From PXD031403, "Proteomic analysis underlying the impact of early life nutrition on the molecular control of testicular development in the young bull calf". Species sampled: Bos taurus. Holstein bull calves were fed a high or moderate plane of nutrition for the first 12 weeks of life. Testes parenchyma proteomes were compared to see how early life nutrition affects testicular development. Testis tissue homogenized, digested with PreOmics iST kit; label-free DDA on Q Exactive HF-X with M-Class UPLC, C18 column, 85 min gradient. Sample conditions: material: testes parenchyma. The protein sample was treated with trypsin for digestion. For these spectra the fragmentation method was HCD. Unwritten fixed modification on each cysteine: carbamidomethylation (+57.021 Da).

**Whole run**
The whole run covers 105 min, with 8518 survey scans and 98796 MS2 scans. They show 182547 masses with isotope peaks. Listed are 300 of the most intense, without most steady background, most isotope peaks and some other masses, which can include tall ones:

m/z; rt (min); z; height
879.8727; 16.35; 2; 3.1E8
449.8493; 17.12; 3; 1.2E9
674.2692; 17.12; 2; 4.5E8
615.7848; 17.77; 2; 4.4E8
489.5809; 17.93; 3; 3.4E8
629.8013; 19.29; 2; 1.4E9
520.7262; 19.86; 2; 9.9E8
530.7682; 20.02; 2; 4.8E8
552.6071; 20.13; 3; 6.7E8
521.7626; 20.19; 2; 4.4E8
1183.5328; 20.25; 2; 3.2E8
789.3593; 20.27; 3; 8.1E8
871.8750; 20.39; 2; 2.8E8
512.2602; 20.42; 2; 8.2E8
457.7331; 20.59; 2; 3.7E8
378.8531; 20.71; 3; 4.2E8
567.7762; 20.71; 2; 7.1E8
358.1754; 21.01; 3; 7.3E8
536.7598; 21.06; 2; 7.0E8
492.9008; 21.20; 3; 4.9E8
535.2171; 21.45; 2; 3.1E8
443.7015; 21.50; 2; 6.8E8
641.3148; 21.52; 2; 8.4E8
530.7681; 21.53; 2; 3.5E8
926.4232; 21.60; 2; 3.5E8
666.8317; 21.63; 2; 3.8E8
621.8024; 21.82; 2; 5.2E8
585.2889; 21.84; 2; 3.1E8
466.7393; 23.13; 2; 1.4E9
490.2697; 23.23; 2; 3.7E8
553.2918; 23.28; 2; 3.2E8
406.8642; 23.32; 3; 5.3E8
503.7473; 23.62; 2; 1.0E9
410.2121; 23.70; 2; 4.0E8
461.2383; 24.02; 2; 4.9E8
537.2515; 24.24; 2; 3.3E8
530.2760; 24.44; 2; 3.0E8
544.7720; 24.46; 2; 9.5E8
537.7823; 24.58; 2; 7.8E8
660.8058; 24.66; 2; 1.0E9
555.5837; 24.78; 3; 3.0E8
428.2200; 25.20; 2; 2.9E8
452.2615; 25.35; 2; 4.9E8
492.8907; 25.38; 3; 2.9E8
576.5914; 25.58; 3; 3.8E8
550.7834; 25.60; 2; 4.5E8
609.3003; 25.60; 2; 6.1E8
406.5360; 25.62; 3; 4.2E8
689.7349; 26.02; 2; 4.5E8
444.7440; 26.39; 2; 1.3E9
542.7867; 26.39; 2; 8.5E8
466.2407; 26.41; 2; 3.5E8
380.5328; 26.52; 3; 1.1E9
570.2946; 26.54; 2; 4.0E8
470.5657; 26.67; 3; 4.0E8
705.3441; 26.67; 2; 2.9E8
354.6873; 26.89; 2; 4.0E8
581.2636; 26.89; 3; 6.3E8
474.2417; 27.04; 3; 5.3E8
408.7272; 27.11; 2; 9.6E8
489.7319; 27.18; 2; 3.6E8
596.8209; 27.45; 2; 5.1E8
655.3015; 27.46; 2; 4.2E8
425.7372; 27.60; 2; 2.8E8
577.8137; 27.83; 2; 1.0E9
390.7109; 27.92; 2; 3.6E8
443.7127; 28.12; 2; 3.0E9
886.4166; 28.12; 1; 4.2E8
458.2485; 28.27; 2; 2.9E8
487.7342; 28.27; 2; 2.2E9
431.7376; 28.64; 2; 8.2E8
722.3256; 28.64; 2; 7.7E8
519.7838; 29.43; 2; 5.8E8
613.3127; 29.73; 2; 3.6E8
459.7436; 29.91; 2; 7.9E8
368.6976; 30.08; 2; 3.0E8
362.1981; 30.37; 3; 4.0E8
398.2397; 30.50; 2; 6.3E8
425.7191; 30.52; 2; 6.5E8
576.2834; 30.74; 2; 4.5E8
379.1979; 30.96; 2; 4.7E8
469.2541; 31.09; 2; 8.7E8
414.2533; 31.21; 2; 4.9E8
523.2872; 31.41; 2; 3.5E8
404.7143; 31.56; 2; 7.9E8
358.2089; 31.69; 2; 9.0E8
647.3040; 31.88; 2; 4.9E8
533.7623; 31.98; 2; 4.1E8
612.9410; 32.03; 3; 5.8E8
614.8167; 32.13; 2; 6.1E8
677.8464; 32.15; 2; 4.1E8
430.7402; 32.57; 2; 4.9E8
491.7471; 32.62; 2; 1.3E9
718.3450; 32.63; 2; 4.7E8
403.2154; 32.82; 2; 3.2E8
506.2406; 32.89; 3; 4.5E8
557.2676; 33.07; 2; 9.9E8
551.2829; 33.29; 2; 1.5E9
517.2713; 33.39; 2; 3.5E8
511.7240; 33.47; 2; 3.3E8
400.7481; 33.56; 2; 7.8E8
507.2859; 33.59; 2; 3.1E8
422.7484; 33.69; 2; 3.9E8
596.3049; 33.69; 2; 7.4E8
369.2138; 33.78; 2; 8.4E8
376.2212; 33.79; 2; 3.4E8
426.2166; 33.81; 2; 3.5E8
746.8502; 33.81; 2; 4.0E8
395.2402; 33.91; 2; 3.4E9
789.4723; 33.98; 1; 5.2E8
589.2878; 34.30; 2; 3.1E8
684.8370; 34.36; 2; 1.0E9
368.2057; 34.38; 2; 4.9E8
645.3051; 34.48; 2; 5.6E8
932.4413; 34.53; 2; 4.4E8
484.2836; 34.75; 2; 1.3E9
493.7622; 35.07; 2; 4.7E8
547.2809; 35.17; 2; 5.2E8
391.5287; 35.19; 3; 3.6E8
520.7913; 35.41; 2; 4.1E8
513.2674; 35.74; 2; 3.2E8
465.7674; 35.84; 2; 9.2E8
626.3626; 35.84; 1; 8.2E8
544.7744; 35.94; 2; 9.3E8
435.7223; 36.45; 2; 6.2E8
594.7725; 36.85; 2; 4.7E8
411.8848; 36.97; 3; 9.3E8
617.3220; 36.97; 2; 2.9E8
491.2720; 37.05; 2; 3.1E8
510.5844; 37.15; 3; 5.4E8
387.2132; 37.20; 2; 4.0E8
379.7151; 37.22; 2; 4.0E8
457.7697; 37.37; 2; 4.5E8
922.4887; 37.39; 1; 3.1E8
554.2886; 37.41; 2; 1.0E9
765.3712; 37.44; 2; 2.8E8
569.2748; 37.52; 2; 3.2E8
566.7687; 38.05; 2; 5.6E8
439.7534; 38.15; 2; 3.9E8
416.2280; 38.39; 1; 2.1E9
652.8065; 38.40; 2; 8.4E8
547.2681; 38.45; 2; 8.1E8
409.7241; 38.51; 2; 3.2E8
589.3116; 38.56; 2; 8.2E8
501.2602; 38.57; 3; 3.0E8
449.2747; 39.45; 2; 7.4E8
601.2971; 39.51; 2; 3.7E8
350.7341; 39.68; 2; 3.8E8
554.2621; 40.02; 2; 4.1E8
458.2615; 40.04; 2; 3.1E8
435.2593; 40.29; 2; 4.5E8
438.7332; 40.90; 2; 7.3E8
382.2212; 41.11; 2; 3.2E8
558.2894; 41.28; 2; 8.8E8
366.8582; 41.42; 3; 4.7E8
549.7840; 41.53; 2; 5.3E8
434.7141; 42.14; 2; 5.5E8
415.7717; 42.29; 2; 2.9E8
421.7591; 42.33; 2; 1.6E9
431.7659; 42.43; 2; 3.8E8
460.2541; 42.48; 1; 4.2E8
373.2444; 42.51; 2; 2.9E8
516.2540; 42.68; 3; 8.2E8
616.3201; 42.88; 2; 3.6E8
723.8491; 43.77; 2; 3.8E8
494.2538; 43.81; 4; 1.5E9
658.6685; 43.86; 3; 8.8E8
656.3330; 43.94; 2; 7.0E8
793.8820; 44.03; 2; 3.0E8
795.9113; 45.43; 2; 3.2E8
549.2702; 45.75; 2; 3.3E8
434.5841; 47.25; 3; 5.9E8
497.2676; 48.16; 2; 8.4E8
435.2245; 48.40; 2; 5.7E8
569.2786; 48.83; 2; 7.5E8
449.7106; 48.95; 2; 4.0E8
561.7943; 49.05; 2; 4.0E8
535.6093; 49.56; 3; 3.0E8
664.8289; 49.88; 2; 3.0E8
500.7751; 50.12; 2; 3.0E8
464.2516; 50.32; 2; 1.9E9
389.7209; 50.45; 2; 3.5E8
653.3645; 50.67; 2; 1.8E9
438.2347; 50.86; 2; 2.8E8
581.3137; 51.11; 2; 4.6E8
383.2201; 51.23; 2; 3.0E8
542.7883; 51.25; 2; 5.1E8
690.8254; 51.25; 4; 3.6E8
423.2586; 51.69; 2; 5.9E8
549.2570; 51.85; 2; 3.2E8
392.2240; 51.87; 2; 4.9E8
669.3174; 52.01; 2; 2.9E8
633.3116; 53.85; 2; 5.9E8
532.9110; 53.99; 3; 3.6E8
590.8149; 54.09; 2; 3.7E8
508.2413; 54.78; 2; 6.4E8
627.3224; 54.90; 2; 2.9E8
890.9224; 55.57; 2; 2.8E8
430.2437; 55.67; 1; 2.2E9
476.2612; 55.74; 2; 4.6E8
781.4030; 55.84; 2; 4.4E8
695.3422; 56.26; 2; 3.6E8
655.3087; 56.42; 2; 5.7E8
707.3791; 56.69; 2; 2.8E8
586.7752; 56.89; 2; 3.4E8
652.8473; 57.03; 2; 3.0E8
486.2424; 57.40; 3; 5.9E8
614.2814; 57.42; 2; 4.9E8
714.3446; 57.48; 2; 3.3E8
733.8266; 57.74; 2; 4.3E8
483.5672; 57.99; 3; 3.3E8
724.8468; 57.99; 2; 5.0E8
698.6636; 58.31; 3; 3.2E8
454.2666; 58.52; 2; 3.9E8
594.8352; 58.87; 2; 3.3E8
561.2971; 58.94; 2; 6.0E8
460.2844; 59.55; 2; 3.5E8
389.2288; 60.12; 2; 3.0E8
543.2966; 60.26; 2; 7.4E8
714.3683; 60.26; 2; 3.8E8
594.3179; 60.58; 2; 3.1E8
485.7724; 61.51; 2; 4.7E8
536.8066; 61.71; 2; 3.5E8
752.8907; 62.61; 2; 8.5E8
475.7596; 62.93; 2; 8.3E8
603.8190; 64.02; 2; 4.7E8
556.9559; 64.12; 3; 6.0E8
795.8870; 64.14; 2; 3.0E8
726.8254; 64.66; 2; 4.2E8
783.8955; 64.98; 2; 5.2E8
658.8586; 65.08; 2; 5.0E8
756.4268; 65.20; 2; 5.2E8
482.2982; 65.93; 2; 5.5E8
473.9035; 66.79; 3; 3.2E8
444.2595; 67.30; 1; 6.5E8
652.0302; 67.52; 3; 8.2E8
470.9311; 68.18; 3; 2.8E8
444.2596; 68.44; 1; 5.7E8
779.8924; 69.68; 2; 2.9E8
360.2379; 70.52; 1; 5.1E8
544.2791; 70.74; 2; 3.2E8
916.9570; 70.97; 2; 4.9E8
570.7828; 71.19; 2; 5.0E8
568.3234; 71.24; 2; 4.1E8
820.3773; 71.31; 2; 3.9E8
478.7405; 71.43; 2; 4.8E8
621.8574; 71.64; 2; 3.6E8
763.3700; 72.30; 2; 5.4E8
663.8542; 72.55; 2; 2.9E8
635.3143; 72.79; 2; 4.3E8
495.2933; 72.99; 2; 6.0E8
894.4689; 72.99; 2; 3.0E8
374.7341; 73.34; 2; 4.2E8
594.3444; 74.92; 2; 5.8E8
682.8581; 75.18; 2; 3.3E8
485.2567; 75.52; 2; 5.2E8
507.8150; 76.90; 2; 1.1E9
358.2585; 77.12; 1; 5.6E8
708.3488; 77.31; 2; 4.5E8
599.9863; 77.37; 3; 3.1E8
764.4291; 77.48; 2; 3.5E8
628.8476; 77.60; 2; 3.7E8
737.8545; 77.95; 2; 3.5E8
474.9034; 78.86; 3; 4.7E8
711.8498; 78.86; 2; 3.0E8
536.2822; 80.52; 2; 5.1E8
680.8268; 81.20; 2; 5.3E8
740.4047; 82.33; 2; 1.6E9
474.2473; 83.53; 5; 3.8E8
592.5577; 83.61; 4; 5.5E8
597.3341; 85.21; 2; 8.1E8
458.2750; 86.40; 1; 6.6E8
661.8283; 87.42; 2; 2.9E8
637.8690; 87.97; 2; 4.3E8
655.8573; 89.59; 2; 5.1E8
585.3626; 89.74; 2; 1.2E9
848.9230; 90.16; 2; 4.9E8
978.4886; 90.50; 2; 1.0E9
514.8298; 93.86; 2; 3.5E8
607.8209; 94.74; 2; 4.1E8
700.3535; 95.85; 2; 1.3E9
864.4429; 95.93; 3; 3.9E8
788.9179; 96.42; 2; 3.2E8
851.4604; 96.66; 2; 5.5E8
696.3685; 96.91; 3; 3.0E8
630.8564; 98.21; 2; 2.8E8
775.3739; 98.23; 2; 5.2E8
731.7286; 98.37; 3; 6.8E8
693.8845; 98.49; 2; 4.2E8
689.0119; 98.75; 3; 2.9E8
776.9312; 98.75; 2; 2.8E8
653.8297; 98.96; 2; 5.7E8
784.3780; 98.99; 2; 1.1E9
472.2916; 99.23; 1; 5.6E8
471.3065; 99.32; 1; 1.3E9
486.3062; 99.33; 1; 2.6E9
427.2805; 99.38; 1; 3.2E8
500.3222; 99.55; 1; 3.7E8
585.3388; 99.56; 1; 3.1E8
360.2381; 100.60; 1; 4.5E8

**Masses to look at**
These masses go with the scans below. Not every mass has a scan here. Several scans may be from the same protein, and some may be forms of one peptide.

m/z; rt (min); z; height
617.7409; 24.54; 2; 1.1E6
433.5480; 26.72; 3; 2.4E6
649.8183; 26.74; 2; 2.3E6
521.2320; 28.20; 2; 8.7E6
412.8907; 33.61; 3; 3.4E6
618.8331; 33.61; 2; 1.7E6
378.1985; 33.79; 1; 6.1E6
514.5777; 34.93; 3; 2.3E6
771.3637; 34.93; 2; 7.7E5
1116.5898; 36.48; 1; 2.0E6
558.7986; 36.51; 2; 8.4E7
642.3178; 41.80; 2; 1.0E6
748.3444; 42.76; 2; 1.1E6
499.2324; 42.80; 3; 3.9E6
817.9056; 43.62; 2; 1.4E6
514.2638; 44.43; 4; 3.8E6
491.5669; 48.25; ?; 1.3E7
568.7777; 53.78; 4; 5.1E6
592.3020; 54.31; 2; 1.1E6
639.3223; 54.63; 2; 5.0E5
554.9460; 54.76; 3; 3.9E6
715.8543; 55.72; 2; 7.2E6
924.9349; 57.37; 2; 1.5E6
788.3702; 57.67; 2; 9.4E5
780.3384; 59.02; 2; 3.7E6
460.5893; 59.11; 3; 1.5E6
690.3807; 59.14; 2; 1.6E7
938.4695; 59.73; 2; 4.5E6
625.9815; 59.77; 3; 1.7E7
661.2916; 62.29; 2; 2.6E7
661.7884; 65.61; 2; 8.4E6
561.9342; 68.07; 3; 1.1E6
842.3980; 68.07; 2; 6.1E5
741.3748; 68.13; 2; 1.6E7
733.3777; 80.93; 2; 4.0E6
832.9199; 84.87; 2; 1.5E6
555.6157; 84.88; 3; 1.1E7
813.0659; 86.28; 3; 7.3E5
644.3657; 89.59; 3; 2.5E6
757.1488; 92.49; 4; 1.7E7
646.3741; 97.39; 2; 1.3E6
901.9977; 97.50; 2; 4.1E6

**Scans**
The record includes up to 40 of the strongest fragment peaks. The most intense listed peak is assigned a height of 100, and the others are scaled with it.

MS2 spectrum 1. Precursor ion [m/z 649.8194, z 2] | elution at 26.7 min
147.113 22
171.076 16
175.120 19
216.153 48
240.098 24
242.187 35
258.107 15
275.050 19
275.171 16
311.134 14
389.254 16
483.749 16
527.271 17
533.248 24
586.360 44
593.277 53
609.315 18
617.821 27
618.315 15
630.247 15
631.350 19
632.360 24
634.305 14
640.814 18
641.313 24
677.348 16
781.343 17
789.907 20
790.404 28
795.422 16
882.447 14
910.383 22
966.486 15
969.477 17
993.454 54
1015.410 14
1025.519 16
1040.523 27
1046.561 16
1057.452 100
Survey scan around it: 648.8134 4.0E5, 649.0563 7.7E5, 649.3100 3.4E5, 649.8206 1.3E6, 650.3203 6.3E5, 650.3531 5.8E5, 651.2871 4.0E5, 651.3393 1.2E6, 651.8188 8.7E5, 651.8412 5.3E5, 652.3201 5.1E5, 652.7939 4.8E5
First choice: LKFEM[Oxidation]TEQEK [99%]
From: Sarcolemmal membrane-associated protein (SLMAP, E1BMC6)
What each peak is: y1 (147.113); b2 (242.187); b3 (389.254); y9^2 (593.277); parent-64^2 (617.821); y5 (634.305); parent-18^2 (640.814); parent-18^2 iso1 (641.313); y6 (781.343); y7 (910.383); y8-64 (993.454); y8 (1057.452)

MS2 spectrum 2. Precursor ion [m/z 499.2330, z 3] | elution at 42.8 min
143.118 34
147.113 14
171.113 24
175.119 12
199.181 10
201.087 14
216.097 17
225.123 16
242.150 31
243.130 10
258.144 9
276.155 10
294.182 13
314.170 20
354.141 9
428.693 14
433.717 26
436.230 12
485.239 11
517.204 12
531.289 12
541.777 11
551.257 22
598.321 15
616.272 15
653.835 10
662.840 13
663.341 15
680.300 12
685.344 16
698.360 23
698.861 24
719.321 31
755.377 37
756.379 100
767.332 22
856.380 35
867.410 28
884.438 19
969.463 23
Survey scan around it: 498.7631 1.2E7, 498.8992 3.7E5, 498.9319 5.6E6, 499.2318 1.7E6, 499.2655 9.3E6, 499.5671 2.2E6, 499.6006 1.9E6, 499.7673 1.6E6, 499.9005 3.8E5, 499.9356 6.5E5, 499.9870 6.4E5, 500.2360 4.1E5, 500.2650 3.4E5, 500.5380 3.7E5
First choice: YSHEVLSEDNFR [90%]
From: Zinc finger CCCH-type containing, antiviral 1 (ZC3HAV1, E1BCF8)
What each peak is: y1 (175.119); y3 (436.230); b4 (517.204); y4 (551.257); b5 (616.272); y5 (680.300); y6 (767.332)

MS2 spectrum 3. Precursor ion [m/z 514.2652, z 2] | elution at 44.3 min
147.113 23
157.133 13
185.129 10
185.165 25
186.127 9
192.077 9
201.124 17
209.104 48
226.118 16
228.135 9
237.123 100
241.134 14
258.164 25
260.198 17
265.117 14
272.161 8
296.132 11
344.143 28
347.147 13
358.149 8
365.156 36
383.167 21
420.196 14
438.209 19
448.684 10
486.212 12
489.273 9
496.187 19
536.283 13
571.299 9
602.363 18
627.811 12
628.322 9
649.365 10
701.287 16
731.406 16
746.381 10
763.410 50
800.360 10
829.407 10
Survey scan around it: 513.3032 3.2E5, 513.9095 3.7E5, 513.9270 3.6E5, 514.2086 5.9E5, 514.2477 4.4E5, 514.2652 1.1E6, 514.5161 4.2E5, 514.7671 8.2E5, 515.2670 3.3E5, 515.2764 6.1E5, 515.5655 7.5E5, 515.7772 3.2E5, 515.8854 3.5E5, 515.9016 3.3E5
First choice: TYNINFQK [99%]
From: Zinc finger CCCH-type containing, antiviral 1 (ZC3HAV1, E1BCF8)
What each peak is: y1 (147.113); a2 (237.123); b2 (265.117); y4 (536.283); y5 (649.365); y6-17 (746.381); y6 (763.410)

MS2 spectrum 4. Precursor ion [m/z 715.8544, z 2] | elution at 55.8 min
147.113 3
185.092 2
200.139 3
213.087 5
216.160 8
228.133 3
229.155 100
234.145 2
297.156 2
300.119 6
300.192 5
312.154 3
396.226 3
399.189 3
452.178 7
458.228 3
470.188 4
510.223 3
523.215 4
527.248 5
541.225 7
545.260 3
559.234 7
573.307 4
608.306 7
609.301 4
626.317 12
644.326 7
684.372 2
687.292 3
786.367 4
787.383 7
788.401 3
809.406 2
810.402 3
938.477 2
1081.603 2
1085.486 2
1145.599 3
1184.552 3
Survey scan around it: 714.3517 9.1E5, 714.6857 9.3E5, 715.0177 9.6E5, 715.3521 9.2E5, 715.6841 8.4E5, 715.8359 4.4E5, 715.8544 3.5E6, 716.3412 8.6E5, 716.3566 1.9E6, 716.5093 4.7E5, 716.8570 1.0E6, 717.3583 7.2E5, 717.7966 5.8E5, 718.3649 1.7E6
First choice: QVTESVPDSSTAPL [90%]
From: Protein CutA (CUTA, P69678)
What each peak is: internal-PD-28 (185.092); a2 (200.139); internal-PD (213.087); b2 (228.133); y2 (229.155); internal-PDS (300.119); y3 (300.192); b3-17 (312.154); internal-SVPD (399.189); b4 (458.228); b5-18 (527.248); b5 (545.260); internal-PDSSTA (559.234); b6-18 (626.317); b6 (644.326); y8 (787.383); b12-18 (1184.552)

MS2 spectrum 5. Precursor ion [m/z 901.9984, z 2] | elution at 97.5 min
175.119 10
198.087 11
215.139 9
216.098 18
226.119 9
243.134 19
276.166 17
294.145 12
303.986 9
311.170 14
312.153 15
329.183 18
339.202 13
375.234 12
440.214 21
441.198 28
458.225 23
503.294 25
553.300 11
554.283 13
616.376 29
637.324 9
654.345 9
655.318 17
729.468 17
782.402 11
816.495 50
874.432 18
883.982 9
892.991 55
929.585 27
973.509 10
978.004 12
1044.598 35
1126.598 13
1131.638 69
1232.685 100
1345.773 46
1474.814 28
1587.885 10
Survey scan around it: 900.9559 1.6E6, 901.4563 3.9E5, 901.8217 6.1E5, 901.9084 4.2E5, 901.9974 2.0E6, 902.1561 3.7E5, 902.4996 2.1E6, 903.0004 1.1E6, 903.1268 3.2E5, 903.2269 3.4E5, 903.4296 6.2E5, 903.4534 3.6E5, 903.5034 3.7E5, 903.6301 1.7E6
First choice: QSLELTSDLSILQVTR [99%]
From: Sarcolemmal membrane-associated protein (SLMAP, E1BMC6)
What each peak is: y1 (175.119); b2-18 (198.087); internal-LT (215.139); b2 (216.098); internal-LE (243.134); y2 (276.166); b3-18 (311.170); b3-17 (312.153); b3 (329.183); y3 (375.234); b4-18 (440.214); b4-17 (441.198); b4 (458.225); y4 (503.294); b5-18 (553.300); b5-17 (554.283); y5 (616.376); b6-18 (654.345); y6 (729.468); y7 (816.495); parent-18^2 (892.991); y8 (929.585); y9 (1044.598); y10 (1131.638); y11 (1232.685); y12 (1345.773); y13 (1474.814); y14 (1587.885)

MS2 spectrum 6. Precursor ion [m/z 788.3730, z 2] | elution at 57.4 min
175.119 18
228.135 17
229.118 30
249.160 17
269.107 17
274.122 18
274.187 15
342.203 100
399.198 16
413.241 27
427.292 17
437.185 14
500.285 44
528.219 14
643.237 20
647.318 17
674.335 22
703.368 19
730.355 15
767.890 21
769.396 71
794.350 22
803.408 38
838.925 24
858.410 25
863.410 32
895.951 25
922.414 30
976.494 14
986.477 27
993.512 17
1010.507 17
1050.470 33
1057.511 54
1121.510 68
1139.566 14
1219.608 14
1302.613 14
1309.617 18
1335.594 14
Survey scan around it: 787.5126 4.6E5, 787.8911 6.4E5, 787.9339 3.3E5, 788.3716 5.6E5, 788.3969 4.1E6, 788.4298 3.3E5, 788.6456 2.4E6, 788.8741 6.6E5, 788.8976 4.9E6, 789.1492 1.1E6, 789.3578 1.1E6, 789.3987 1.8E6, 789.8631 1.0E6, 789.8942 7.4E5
First choice: LCYYIGATEDAATK [90%]
From: Mesencephalic astrocyte-derived neurotrophic factor (MANF, P80513)
What each peak is: b2 (274.122); b3 (437.185); y9 (863.410); y10 (976.494); y11 (1139.566); y12 (1302.613)
Probably co-isolated: LDLIAQQM[Oxidation]M[Oxidation]PEVR, charge 2, m/z 788.40; its peaks: y1 (175.119); b2 (229.118); y2 (274.187); b3 (342.203); y4 (500.285); y5 (647.318); y6 (794.350); y7 (922.414); y8 (1050.470); y9 (1121.510)

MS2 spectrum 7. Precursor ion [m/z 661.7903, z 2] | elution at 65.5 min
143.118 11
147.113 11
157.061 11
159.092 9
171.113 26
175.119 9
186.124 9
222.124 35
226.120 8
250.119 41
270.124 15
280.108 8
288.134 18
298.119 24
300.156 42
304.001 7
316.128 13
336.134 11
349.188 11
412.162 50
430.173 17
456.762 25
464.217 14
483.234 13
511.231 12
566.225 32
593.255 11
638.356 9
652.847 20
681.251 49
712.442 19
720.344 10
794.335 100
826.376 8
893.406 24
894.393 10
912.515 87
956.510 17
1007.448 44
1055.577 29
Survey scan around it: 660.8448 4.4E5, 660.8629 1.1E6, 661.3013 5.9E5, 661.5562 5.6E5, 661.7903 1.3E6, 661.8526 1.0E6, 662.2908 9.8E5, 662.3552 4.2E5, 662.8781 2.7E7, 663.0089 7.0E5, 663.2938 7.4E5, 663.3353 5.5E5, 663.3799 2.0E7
First choice: unidentified

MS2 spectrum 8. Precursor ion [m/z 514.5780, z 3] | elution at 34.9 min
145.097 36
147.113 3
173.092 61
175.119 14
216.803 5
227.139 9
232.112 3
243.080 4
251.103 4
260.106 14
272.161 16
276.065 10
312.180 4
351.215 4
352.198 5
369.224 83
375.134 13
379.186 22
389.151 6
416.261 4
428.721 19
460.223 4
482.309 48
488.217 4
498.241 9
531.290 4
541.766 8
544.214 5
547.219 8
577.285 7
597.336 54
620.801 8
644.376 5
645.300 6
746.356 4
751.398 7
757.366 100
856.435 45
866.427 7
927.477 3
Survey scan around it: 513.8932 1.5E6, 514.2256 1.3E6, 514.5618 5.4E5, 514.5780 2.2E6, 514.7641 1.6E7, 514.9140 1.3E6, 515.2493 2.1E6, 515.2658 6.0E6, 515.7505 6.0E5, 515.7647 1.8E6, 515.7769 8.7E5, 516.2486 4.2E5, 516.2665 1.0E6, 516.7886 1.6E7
First choice: ETASADEGHLDGLAR [90%]
From: RING-type E3 ubiquitin transferase (PJA1, Q0V7P2)
What each peak is: y1 (175.119); y4 (416.261); y5 (531.290); y10^2 (541.766); y11^2 (577.285); y12^2 (620.801); y6 (644.376)
Probably co-isolated: TAVCDIPPR, charge 2, m/z 514.76; its peaks: b2 (173.092); b3 (272.161); y3 (369.224); y4 (482.309); b5 (547.219); y5 (597.336); y6 (757.366); y7 (856.435); y8 (927.477)

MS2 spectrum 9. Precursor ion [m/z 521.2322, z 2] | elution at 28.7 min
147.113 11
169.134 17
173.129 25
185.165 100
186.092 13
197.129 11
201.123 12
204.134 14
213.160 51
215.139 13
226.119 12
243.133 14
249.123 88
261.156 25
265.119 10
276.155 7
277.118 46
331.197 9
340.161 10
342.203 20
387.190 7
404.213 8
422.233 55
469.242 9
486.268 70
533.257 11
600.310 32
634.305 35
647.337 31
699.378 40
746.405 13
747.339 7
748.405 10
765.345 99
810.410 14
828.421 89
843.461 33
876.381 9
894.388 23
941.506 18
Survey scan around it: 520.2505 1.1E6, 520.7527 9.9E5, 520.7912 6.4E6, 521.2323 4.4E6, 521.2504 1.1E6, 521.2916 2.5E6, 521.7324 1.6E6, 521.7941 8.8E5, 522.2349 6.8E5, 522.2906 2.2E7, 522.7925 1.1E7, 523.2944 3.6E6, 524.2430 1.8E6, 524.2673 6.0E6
First choice: FEMTEQEK [99%]
From: Sarcolemmal membrane-associated protein (SLMAP, E1BMC6)
What each peak is: y1 (147.113); a2 (249.123); y2 (276.155); b2 (277.118); y3-17 (387.190); y3 (404.213); y4 (533.257); y5 (634.305); y6-18 (747.339); y6 (765.345); y7-18 (876.381); y7 (894.388)
Probably co-isolated: VLEVNPQNK, charge 2, m/z 520.79; its peaks: b2 (213.160); y2 (261.156); b3 (342.203); y4 (486.268); y5 (600.310); y6 (699.378); y7 (828.421); y8 (941.506)

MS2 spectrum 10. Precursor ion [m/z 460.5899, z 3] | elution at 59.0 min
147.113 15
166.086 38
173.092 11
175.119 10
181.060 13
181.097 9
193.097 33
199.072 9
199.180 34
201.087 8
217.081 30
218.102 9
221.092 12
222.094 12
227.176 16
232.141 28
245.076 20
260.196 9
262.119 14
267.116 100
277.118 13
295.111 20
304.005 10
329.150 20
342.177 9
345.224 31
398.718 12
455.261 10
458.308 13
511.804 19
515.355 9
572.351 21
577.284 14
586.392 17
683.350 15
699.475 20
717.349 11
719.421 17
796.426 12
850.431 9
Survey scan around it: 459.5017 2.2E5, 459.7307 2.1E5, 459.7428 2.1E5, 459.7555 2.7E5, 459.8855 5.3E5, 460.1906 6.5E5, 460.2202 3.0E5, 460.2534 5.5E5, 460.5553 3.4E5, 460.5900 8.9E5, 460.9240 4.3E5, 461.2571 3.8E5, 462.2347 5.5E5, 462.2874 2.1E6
First choice: DEILLLHQAAEK [99%]
From: Sarcolemmal membrane-associated protein (SLMAP, E1BMC6)
What each peak is: y1 (147.113); a2 (217.081); b2 (245.076); y6^2 (342.177); y7^2 (398.718); y8^2 (455.261); y9^2 (511.804); y6 (683.350); y7 (796.426)

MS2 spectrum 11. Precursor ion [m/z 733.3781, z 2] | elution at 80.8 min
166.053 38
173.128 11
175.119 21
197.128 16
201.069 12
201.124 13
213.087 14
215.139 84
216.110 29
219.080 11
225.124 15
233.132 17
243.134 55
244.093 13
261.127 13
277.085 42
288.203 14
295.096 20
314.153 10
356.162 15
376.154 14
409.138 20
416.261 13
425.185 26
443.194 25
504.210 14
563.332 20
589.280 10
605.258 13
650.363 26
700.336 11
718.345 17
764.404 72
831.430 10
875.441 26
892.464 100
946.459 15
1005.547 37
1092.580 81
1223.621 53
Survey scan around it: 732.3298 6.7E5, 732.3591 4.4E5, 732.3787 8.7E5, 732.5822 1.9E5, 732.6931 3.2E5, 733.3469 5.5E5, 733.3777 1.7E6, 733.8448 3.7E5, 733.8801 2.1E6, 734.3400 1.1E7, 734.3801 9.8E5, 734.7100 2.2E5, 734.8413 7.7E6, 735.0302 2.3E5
First choice: EIMSLQNSFQLR [99%]
From: Sarcolemmal membrane-associated protein (SLMAP, E1BMC6)
What each peak is: internal-SL-28 (173.128); y1 (175.119); internal-MS-18 (201.069); internal-SL (201.124); a2 (215.139); internal-MS (219.080); b2-18 (225.124); b2 (243.134); y2 (288.203); b3-18 (356.162); y3 (416.261); b4-18 (443.194); y4 (563.332); y5 (650.363); y6 (764.404); y7-17 (875.441); y7 (892.464); y8 (1005.547); y9 (1092.580); y10 (1223.621)
Probably co-isolated: M[Oxidation]LDQTLLDLNEM[Oxidation], charge 2, m/z 734.34; its peaks: y1 (166.053); b2 (261.127); y2 (295.096); b3 (376.154); y3 (409.138); b4 (504.210); b5 (605.258); b6 (718.345); b7 (831.430); b8 (946.459)

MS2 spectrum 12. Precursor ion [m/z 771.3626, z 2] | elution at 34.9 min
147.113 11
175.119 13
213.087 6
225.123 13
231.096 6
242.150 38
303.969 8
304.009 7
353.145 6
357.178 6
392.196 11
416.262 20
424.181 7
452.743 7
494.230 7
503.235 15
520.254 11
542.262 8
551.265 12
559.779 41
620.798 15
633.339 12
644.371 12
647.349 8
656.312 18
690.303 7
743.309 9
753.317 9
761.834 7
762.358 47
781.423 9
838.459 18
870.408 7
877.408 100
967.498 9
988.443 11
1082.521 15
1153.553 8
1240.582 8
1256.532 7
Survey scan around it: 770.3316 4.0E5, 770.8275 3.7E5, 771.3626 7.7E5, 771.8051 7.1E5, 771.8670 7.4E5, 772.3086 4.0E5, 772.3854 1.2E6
The same neutral mass as scan 8, at another charge and at about the same time. The peaks in common include that scan's y1, y4, y6 and y12^2.
First choice: ETASADEGHLDGLAR [99%]
From: RING-type E3 ubiquitin transferase (PJA1, Q0V7P2)
What each peak is: y1 (175.119); b2-18 (213.087); b2 (231.096); internal-GLA (242.150); internal-DGLA (357.178); y4 (416.262); y12^2 (620.798); y6 (644.371); y13^2 (656.312); parent-18^2 (762.358); y7 (781.423); y8 (838.459); y9 (967.498); y10 (1082.521); y11 (1153.553); y12 (1240.582)

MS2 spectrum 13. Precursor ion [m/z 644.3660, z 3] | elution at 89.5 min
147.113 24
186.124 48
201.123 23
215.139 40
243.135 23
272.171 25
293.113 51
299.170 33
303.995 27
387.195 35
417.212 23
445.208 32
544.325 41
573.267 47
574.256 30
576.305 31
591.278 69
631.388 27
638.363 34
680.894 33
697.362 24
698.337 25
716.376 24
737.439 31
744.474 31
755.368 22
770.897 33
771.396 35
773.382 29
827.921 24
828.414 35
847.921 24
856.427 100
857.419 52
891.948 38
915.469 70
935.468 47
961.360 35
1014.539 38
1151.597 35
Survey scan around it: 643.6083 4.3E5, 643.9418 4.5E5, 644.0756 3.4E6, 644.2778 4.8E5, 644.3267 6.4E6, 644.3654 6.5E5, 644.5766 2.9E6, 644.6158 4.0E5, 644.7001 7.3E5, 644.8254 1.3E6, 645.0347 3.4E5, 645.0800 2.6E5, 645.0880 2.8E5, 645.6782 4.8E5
First choice: QSLELTSDLSILQVTRK [90%]
From: Sarcolemmal membrane-associated protein (SLMAP, E1BMC6)
What each peak is: y1 (147.113); y5 (631.388); parent-18^3 (638.363); y12^2 (680.894); y13^2 (737.439); y6 (744.474)
Probably co-isolated: QGLYELSAGNFELHVAQGDHFIK, charge 4, m/z 644.08; its peaks: b3 (299.170); y4 (544.325); b5 (591.278); y6 (716.376); y8 (915.469); y9 (1014.539); y10 (1151.597)

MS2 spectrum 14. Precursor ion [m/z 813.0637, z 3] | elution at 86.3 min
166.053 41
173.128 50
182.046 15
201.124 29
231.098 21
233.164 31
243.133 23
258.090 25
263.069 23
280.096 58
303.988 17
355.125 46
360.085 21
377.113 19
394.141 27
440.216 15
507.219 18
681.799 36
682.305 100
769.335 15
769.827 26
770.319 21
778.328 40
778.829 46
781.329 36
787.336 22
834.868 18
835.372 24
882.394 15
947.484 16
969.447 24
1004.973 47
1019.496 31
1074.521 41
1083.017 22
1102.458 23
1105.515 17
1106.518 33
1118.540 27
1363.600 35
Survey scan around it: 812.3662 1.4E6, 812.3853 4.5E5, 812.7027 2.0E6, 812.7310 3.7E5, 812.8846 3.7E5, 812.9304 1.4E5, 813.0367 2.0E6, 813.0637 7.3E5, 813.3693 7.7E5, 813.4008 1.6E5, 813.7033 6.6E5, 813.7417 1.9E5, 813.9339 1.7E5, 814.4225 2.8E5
First choice: SLAGVASQFSSFNHDVREELDK picked at isotope +1 [60%]
From: RING-type E3 ubiquitin transferase (PJA1, Q0V7P2), if the peptide is right
What each peak is: a2 (173.128); b2 (201.124); y16^2 (969.447); y17^2 (1004.973); y19^2 (1083.017); y20^2 (1118.540)

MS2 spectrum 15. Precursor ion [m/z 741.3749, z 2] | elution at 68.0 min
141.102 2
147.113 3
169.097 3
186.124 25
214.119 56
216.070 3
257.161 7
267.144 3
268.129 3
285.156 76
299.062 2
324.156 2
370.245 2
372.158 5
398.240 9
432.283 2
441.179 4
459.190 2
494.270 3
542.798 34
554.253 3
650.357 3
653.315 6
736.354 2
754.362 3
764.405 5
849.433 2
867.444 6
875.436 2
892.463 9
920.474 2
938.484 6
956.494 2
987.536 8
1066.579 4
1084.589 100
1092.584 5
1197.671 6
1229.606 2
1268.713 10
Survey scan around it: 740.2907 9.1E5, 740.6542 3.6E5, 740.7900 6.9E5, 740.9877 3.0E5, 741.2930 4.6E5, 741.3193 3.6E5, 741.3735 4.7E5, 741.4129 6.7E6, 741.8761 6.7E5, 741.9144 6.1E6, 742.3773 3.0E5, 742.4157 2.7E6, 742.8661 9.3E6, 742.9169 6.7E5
Relative to scan 11, the neutral mass is about 15.99 Da heavier. Shared peaks include that scan's y5, y6, y7 and y9.
First choice: EIM[Oxidation]SLQNSFQLR [90%]
From: Sarcolemmal membrane-associated protein (SLMAP, E1BMC6)
What each peak is: b3-18 (372.158); b4-18 (459.190); y8-18^2 (494.270); y5 (650.357); y6 (764.405); y7-17 (875.436); y7 (892.463); y8-18 (987.536); y9 (1092.584)
Probably co-isolated: NVALPPETEVTLAK, charge 2, m/z 741.42; its peaks: y1 (147.113); b2 (214.119); b3 (285.156); b4 (398.240); y4 (432.283); y10 (1084.589); y11 (1197.671); y12 (1268.713)

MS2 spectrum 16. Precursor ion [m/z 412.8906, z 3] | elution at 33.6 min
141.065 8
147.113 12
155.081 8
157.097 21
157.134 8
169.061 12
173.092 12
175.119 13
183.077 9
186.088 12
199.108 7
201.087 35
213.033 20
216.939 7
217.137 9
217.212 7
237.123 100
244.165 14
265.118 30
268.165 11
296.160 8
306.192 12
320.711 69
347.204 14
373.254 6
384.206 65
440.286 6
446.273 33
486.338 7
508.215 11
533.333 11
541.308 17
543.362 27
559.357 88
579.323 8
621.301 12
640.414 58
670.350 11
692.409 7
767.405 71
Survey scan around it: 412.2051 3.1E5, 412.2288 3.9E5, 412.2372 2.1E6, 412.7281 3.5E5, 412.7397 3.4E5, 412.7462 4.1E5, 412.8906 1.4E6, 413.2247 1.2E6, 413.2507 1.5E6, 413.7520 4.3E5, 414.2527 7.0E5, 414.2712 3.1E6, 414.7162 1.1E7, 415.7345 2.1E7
First choice: GVEAIPEGSHIK [90%]
From: Mesoderm induction early response protein 1 (MIER1, A0AAA9TJW3)
What each peak is: y1 (147.113); b2 (157.097); y7^2 (384.206); internal-PEGSH (508.215); y5 (541.308); internal-PEGSHI (621.301); y6 (670.350); y7 (767.405)

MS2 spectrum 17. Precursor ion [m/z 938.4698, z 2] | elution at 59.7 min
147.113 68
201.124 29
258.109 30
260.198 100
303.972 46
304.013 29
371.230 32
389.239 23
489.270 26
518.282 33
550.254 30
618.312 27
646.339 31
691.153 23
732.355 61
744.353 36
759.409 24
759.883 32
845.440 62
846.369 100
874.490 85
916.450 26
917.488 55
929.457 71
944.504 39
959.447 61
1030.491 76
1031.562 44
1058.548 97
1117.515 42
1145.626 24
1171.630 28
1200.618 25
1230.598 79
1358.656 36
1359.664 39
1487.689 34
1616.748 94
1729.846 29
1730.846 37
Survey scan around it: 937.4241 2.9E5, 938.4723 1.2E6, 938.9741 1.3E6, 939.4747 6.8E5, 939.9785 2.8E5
First choice: AASERDTDIASLQEELK [99%]
From: Sarcolemmal membrane-associated protein (SLMAP, E1BMC6)
What each peak is: y1 (147.113); internal-SL (201.124); internal-QE (258.109); y2 (260.198); y3-18 (371.230); y3 (389.239); y4 (518.282); b11-18^2 (550.254); y5 (646.339); b14^2 (744.353); y13^2 (759.409); b8 (846.369); y8 (917.488); parent-18^2 (929.457); b9 (959.447); b10 (1030.491); b11 (1117.515); y10 (1145.626); b12 (1230.598); b13 (1358.656); b13 iso1 (1359.664); b14 (1487.689); b15 (1616.748); b16 (1729.846); b16 iso1 (1730.846)
Probably co-isolated: EVTDM[Oxidation]NLNVINEGGIDK, charge 2, m/z 938.95; its peaks: y5 (489.270); y6 (618.312); y7 (732.355); y8 (845.440); y9 (944.504); y10 (1058.548); y11 (1171.630)

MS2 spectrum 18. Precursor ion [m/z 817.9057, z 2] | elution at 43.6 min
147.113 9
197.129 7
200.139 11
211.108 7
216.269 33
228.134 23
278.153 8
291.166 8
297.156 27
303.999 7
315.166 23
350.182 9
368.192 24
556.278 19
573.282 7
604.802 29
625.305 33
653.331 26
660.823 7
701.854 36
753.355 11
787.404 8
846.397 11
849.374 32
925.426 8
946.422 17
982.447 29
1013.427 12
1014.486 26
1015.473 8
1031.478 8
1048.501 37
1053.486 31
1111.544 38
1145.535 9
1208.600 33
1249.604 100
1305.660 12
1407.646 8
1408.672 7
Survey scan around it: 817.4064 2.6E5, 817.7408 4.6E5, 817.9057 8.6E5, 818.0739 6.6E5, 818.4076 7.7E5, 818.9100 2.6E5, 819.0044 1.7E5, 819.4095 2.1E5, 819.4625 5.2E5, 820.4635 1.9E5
First choice: LNSAPVAGYEQDVGSK [99%]
From: CMP-N-acetylneuraminate-beta-galactosamide-alpha-2,3-sialyltransferase 4 (ST3GAL4, A0AAA9TT54)
What each peak is: y1 (147.113); internal-PV (197.129); a2 (200.139); b2-17 (211.108); b2 (228.134); y3 (291.166); b3-18 (297.156); b3 (315.166); b4-18 (368.192); y12^2 (625.305); y13^2 (660.823); y8 (925.426); y9 (982.447); y10 (1053.486); y12 (1249.604)
Probably co-isolated: AKPPPGGGEQEPPPPPAPQDVEMK, charge 3, m/z 817.41; its peaks: y2 (278.153); y7 (846.397); y9 (1014.486); b11 (1048.501); y10 (1111.544); y11 (1208.600)

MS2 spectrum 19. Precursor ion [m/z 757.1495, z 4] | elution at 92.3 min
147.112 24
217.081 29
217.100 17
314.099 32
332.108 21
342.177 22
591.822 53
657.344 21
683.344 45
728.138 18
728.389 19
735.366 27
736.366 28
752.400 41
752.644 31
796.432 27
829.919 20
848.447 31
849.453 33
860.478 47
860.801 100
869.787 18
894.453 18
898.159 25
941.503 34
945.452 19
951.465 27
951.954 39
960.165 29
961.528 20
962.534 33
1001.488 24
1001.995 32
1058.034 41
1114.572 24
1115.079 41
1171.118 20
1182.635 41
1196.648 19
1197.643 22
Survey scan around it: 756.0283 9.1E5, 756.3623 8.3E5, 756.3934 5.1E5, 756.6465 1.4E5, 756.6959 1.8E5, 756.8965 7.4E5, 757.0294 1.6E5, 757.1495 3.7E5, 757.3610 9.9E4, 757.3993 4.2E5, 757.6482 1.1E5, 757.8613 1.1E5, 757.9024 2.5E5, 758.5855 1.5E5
First choice: DSEIASTRDELLSARDEILLLHQAAEK picked at isotope +2 [90%]
From: Sarcolemmal membrane-associated protein (SLMAP, E1BMC6)
What each peak is: y1 (147.112); b3-18 (314.099); b3 (332.108); y6^2 (342.177); y6 (683.344); y7 (796.432); y24^3 (898.159); b18^2 (1001.488); b18^2 iso1 (1001.995); b19^2 (1058.034); b20^2 (1114.572); b20^2 iso1 (1115.079); b21^2 (1171.118)

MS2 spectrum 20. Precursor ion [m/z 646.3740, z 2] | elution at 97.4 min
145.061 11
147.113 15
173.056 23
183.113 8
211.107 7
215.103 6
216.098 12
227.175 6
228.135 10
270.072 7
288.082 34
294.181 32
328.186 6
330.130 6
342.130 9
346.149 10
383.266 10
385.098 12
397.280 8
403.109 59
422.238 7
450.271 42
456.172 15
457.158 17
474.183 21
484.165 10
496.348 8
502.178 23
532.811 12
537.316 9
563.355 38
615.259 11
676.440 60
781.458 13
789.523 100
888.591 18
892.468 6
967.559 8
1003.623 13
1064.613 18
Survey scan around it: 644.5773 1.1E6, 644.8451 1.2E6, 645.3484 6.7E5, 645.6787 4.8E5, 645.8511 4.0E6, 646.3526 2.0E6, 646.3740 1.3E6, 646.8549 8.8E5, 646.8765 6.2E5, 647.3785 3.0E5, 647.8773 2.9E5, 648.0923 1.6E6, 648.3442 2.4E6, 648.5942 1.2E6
First choice: LNPSVFVIFQK [90%]
From: Zinc finger CCCH-type containing, antiviral 1 (ZC3HAV1, E1BCF8)
What each peak is: y1 (147.113); b2-17 (211.107); b2 (228.135); y3 (422.238); y9^2 (532.811); y6 (781.458); y8 (967.559); y9 (1064.613)
Probably co-isolated: DGDDVIIIGVFK, charge 2, m/z 645.85; its peaks: b2 (173.056); b3 (288.082); y2 (294.181); b4 (403.109); y4 (450.271); b5 (502.178); y5 (563.355); b6 (615.259); y6 (676.440); y7 (789.523); y8 (888.591); y9 (1003.623)

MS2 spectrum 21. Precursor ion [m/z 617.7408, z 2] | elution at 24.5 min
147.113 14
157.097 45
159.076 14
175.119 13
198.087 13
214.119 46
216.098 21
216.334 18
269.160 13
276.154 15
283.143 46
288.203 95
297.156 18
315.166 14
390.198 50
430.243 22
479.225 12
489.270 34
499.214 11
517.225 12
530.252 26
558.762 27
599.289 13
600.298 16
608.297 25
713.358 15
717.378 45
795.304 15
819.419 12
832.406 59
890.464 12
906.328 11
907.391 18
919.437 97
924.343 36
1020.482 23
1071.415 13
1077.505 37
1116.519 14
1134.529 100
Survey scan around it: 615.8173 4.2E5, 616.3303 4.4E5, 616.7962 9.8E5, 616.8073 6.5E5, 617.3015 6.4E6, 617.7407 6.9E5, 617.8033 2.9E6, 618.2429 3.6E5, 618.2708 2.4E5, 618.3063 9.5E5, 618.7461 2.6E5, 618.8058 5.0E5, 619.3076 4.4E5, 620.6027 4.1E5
First choice: YFEEDSDSDK [90%]
From: RING-type E3 ubiquitin transferase (PJA1, Q0V7P2)
What each peak is: y1 (147.113); a2 (283.143); y7 (795.304); y8-18 (906.328); y8 (924.343); y9 (1071.415)
Probably co-isolated: VGGTSDVEVNEK, charge 2, m/z 617.30; its peaks: b2 (157.097); b3 (214.119); y2 (276.154); b4 (315.166); y3 (390.198); y4 (489.270); b6 (517.225); y6 (717.378); y7 (832.406); y8 (919.437); y9 (1020.482); y10 (1077.505); y11 (1134.529)

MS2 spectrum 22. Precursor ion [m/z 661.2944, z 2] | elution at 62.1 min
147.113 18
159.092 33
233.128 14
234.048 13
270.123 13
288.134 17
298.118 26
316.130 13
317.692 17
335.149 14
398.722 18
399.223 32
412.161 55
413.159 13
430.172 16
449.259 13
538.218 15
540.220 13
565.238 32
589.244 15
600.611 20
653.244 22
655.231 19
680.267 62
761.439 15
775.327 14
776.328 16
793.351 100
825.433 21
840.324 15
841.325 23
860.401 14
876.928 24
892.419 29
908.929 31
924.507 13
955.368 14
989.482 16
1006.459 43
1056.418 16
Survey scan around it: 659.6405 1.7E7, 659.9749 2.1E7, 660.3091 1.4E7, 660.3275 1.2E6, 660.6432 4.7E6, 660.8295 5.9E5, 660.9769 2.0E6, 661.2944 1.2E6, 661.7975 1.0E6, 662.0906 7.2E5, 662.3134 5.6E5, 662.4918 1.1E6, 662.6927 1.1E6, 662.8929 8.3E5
First choice: EWNVLDTECR [99%]
From: Sarcolemmal membrane-associated protein (SLMAP, E1BMC6)
What each peak is: immonium W (159.092); a2 (288.134); b2-18 (298.118); b2 (316.130); y2 (335.149); b3-18 (412.161); b3 (430.172); y4 (565.238); y5 (680.267); y6-17 (776.328); y6 (793.351); y7 (892.419); y8 (1006.459)

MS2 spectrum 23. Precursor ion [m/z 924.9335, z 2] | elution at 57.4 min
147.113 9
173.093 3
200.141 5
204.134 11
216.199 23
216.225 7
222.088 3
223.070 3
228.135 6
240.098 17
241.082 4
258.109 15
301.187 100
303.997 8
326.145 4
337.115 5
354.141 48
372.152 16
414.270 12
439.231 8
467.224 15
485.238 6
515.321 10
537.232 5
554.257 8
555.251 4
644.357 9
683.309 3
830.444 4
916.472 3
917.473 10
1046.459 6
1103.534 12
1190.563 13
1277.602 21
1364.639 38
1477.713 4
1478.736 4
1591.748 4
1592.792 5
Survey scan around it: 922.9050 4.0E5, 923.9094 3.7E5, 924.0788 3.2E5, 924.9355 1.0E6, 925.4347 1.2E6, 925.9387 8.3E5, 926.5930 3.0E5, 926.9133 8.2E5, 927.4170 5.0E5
First choice: EQNLSSSGESWETLPGK [99%]
From: RING-type E3 ubiquitin transferase (PJA1, Q0V7P2)
What each peak is: y1 (147.113); internal-NL-28 (200.141); y2 (204.134); internal-NL (228.135); b2-18 (240.098); b2-17 (241.082); b2 (258.109); y3 (301.187); b3-18 (354.141); b3 (372.152); y4 (414.270); b4-18 (467.224); b4 (485.238); y5 (515.321); b5-18 (554.257); y6 (644.357); y7 (830.444); y8 (917.473); y10 (1103.534); y11 (1190.563); y12 (1277.602); y13 (1364.639); y14 (1477.713); y15 (1591.748)

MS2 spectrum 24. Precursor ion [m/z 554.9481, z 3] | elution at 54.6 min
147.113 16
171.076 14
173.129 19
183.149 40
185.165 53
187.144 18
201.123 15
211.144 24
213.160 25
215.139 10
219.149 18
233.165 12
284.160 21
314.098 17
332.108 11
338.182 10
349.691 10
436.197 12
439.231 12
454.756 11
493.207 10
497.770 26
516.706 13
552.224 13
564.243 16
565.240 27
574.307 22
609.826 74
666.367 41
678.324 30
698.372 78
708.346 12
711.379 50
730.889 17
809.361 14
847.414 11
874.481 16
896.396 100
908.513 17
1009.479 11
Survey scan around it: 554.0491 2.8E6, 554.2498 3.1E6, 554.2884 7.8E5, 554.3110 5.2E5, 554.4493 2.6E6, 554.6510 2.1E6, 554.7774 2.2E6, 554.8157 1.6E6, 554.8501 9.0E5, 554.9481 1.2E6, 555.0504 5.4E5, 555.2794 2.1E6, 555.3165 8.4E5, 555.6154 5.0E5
First choice: DSEIASTRDELLSAR [90%]
From: Sarcolemmal membrane-associated protein (SLMAP, E1BMC6)
What each peak is: b3-18 (314.098); b3 (332.108); y10^2 (574.307); y11^2 (609.826); y12^2 (666.367); y13^2 (730.889)

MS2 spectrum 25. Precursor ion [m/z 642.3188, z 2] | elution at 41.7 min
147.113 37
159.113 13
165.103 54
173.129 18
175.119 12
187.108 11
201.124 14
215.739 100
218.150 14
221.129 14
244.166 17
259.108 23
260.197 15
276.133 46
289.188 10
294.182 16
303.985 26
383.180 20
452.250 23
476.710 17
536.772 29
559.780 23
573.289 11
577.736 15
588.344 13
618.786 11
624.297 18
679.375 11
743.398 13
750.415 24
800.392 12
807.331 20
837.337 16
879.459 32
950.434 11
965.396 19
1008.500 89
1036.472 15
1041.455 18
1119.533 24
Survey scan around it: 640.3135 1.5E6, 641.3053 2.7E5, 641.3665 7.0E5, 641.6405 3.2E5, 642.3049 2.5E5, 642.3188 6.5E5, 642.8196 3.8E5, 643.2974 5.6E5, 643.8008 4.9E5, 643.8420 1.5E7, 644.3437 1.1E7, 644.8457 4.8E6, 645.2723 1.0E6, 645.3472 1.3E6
First choice: FQEEANIYAAK [70%]; alternatively FQEEANLYAAK [25%]
The sequence fits with Ile and with Leu.
From: Pre-B-cell leukemia transcription factor 1 (PBX1, A0A3Q1LQP6)
What each peak is for the first candidate: y1 (147.113); y2-17 (201.124); y2 (218.150); b2-17 (259.108); b2 (276.133); y3 (289.188); y4 (452.250); y10-18^2 (559.780); y6 (679.375); y7 (750.415); y8 (879.459); y9 (1008.500); y10-17 (1119.533)

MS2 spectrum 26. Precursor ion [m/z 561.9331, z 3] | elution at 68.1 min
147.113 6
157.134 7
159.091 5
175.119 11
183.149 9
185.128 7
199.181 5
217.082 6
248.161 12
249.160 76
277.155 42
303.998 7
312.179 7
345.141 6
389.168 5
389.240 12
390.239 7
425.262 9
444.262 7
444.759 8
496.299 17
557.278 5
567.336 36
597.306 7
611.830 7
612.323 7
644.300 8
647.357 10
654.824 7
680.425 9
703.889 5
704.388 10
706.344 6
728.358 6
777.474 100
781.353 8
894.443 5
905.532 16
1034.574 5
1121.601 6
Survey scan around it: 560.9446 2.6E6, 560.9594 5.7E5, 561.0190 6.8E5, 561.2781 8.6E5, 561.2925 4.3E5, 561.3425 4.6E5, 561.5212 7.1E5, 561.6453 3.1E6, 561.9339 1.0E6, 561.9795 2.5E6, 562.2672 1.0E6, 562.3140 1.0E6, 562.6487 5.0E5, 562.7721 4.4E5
First choice: NNFDWLLHGSHDTK [90%]
From: Zinc finger CCCH-type containing, antiviral 1 (ZC3HAV1, E1BCF8)
What each peak is: y1 (147.113); immonium W (159.091); y2 (248.161); y10^2 (597.306); y6 (644.300); y11^2 (654.824); y12^2 (728.358); y7 (781.353); y8 (894.443)

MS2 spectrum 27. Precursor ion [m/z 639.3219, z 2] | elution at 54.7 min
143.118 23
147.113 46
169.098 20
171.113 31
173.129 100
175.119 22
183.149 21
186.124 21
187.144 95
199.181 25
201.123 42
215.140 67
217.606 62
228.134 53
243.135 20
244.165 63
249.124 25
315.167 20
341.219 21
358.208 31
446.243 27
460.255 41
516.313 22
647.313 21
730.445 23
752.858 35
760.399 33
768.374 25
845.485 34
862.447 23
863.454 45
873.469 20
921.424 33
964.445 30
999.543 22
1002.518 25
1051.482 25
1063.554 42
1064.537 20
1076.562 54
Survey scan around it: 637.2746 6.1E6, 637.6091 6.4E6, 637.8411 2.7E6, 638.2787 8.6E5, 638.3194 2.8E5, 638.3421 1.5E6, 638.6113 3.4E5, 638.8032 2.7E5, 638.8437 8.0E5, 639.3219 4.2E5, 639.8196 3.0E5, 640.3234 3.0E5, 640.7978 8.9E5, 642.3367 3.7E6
First choice: FIEELQQENK [60%]; alternatively GKVAEIM[Oxidation]QNDR picked at isotope +1 [5%]
The evidence is split between these peptides.
From: Synaptonemal complex protein 1 (SYCP1, A0AAA9TRH5), if the peptide is right
What each peak is for the first candidate: y1 (147.113); b6 (760.399)

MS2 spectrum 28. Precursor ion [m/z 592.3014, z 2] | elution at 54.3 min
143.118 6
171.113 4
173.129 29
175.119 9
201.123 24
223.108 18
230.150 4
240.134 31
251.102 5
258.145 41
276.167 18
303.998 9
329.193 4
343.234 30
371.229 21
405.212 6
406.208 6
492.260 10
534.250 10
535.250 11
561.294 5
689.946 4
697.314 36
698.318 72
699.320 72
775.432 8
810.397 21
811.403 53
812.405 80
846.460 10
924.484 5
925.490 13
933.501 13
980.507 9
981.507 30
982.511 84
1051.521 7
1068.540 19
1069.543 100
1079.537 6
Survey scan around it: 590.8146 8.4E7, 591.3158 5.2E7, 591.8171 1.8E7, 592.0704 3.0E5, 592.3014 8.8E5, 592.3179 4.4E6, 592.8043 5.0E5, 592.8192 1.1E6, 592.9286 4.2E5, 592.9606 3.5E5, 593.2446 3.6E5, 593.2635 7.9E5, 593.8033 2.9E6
First choice: SYSATLTDLGR [90%]
From: Sorbin and SH3 domain containing 2 (SORBS2, A0AAA9TK61)
What each peak is: y1 (175.119); a2 (223.108); b2 (251.102); y5 (561.294); y7 (775.432); y8 (846.460); y9 (933.501); y10-17 (1079.537)
Probably co-isolated: ISGLIYEETR, charge 2, m/z 590.81; its peaks: b2 (201.123); b3 (258.145); y2 (276.167); b4 (371.229); y3 (405.212); y4 (534.250); y5 (697.314); y6 (810.397); y8 (980.507)

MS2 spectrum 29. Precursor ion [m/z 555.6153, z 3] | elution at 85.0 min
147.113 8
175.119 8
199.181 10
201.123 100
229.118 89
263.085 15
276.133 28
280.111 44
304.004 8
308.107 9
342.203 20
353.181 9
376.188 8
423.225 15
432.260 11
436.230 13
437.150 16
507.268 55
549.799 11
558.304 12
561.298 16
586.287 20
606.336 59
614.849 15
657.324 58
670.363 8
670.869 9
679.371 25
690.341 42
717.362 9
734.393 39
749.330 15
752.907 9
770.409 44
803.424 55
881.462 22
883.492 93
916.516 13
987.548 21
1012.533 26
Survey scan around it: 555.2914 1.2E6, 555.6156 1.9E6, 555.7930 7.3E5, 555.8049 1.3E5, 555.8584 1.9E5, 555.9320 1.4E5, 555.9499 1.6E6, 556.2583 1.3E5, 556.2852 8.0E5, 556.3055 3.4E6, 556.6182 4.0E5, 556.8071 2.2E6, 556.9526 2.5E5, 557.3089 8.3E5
First choice: CFELQALLEEERK [99%]
From: Sarcolemmal membrane-associated protein (SLMAP, E1BMC6)
What each peak is: y1 (147.113); a2 (280.111); b2 (308.107); y3 (432.260); b3 (437.150); y9-17^2 (549.799); y9^2 (558.304); y4 (561.298); y10-17^2 (606.336); y10^2 (614.849); y11-18^2 (670.363); y11-17^2 (670.869); y11^2 (679.371); y5 (690.341); b6 (749.330); y12^2 (752.907); y6 (803.424); y7 (916.516); y8 (987.548)
Probably co-isolated: VELIAYFEK, charge 2, m/z 556.30; its peaks: b2 (229.118); b3 (342.203); y3 (423.225); y4 (586.287); y5 (657.324); y6 (770.409); y7 (883.492); y8 (1012.533)

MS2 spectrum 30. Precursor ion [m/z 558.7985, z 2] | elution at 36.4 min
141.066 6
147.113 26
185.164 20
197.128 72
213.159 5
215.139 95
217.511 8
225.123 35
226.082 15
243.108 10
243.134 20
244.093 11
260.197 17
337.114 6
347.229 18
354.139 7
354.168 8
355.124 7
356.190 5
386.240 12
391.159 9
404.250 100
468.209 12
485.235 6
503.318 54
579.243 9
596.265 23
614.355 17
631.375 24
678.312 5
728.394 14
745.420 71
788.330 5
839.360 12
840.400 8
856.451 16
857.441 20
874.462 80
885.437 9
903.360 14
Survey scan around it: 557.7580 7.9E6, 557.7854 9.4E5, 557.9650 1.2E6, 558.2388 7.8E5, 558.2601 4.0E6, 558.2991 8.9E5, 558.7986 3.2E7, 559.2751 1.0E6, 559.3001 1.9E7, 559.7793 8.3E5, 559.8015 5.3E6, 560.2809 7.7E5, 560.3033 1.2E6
First choice: ELENQVGSLK [99%]
From: Sarcolemmal membrane-associated protein (SLMAP, E1BMC6)
What each peak is: y1 (147.113); a2 (215.139); b2-18 (225.123); internal-EN-18 (226.082); internal-NQ (243.108); b2 (243.134); internal-EN (244.093); y2 (260.197); y3 (347.229); b3-18 (354.168); y4-18 (386.240); y4 (404.250); b4-18 (468.209); internal-LENQ (485.235); y5 (503.318); b5-18 (596.265); y6-17 (614.355); y6 (631.375); y7-17 (728.394); y7 (745.420); y8-18 (856.451); y8-17 (857.441); y8 (874.462)

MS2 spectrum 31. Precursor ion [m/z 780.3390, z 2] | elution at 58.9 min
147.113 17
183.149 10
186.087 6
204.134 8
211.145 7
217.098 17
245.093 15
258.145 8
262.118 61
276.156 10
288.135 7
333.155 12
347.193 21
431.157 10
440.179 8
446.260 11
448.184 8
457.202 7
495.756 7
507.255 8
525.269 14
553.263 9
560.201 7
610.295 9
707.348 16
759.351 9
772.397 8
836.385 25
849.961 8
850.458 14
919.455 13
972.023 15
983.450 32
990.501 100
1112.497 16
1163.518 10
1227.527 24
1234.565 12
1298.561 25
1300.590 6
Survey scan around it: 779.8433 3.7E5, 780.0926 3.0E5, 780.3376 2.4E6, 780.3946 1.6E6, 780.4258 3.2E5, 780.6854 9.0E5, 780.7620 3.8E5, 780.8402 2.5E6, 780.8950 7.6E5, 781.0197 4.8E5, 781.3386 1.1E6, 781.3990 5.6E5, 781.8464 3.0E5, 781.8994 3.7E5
First choice: FNADEFENM[Oxidation]VAEK [99%]
From: Large ribosomal subunit protein uL16 (RPL10, Q9XSI3)
What each peak is: y1 (147.113); internal-NA (186.087); b2-17 (245.093); y2-18 (258.145); b2 (262.118); y2 (276.156); b3 (333.155); y3 (347.193); b4-17 (431.157); y4 (446.260); b4 (448.184); b5-17 (560.201); y6 (707.348); y7 (836.385); y8-64 (919.455); y8 (983.450); y9 (1112.497); y10-64 (1163.518); y10 (1227.527); y11-64 (1234.565); y11 (1298.561)

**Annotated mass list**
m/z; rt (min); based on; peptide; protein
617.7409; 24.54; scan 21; YFEEDSDSDK; PJA1
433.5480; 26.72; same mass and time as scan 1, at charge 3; LKFEM[Oxidation]TEQEK; SLMAP
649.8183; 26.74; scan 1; LKFEM[Oxidation]TEQEK; SLMAP
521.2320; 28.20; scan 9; FEMTEQEK; SLMAP
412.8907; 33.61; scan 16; GVEAIPEGSHIK; MIER1
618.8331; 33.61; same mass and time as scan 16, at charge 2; GVEAIPEGSHIK; MIER1
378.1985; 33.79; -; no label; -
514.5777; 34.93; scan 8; ETASADEGHLDGLAR; PJA1
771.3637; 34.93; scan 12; ETASADEGHLDGLAR; PJA1
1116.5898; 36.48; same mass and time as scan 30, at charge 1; ELENQVGSLK; SLMAP
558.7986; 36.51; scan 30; ELENQVGSLK; SLMAP
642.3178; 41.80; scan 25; FQEEANIYAAK (I or L uncertain); PBX1
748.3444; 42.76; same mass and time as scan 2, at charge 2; YSHEVLSEDNFR; ZC3HAV1
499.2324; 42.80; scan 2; YSHEVLSEDNFR; ZC3HAV1
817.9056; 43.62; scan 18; LNSAPVAGYEQDVGSK; ST3GAL4
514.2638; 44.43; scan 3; TYNINFQK; ZC3HAV1
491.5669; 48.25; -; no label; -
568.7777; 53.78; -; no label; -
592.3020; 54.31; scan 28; SYSATLTDLGR; SORBS2
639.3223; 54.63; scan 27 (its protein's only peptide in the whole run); FIEELQQENK (uncertain); SYCP1, if the peptide is right (rests on one peptide)
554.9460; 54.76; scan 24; DSEIASTRDELLSAR; SLMAP
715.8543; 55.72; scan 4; QVTESVPDSSTAPL; CUTA
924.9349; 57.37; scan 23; EQNLSSSGESWETLPGK; PJA1
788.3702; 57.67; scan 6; LCYYIGATEDAATK; MANF
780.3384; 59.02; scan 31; FNADEFENM[Oxidation]VAEK; RPL10
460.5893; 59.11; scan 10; DEILLLHQAAEK; SLMAP
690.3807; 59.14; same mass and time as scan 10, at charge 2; DEILLLHQAAEK; SLMAP
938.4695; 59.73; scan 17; AASERDTDIASLQEELK; SLMAP
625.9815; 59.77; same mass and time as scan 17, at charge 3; AASERDTDIASLQEELK; SLMAP
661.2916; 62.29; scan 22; EWNVLDTECR; SLMAP
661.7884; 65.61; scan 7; no label; -
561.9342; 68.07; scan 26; NNFDWLLHGSHDTK; ZC3HAV1
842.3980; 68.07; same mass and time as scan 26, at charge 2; NNFDWLLHGSHDTK; ZC3HAV1
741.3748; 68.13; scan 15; EIM[Oxidation]SLQNSFQLR; SLMAP
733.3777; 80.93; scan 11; EIMSLQNSFQLR; SLMAP
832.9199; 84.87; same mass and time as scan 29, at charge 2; CFELQALLEEERK; SLMAP
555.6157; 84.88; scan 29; CFELQALLEEERK; SLMAP
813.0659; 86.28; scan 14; SLAGVASQFSSFNHDVREELDK picked at isotope +1 (uncertain); PJA1, if the peptide is right
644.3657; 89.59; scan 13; QSLELTSDLSILQVTRK; SLMAP
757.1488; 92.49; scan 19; DSEIASTRDELLSARDEILLLHQAAEK picked at isotope +2; SLMAP
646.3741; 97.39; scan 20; LNPSVFVIFQK; ZC3HAV1
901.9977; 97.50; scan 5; QSLELTSDLSILQVTR; SLMAP

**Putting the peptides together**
- Scans 1, 5, 9, 10, 11, 13, 15, 17, 19, 22, 24, 29 and 30: 12 peptides of Sarcolemmal membrane-associated protein (SLMAP, E1BMC6). These scans cover residues 537-549, 584-627, 646-657, 682-691, 717-743 and 783-792 of its 842 residues.
- Scans 2, 3, 20 and 26: 4 peptides of Zinc finger CCCH-type containing, antiviral 1 (ZC3HAV1, E1BCF8). These scans cover residues 108-119, 562-569, 790-803 and 862-872 of its 896 residues.
- Scans 8, 12, 21 and 23: 3 peptides of RING-type E3 ubiquitin transferase (PJA1, Q0V7P2). These scans cover residues 237-251, 305-314 and 328-344 of its 573 residues. Scan 14 may belong here too.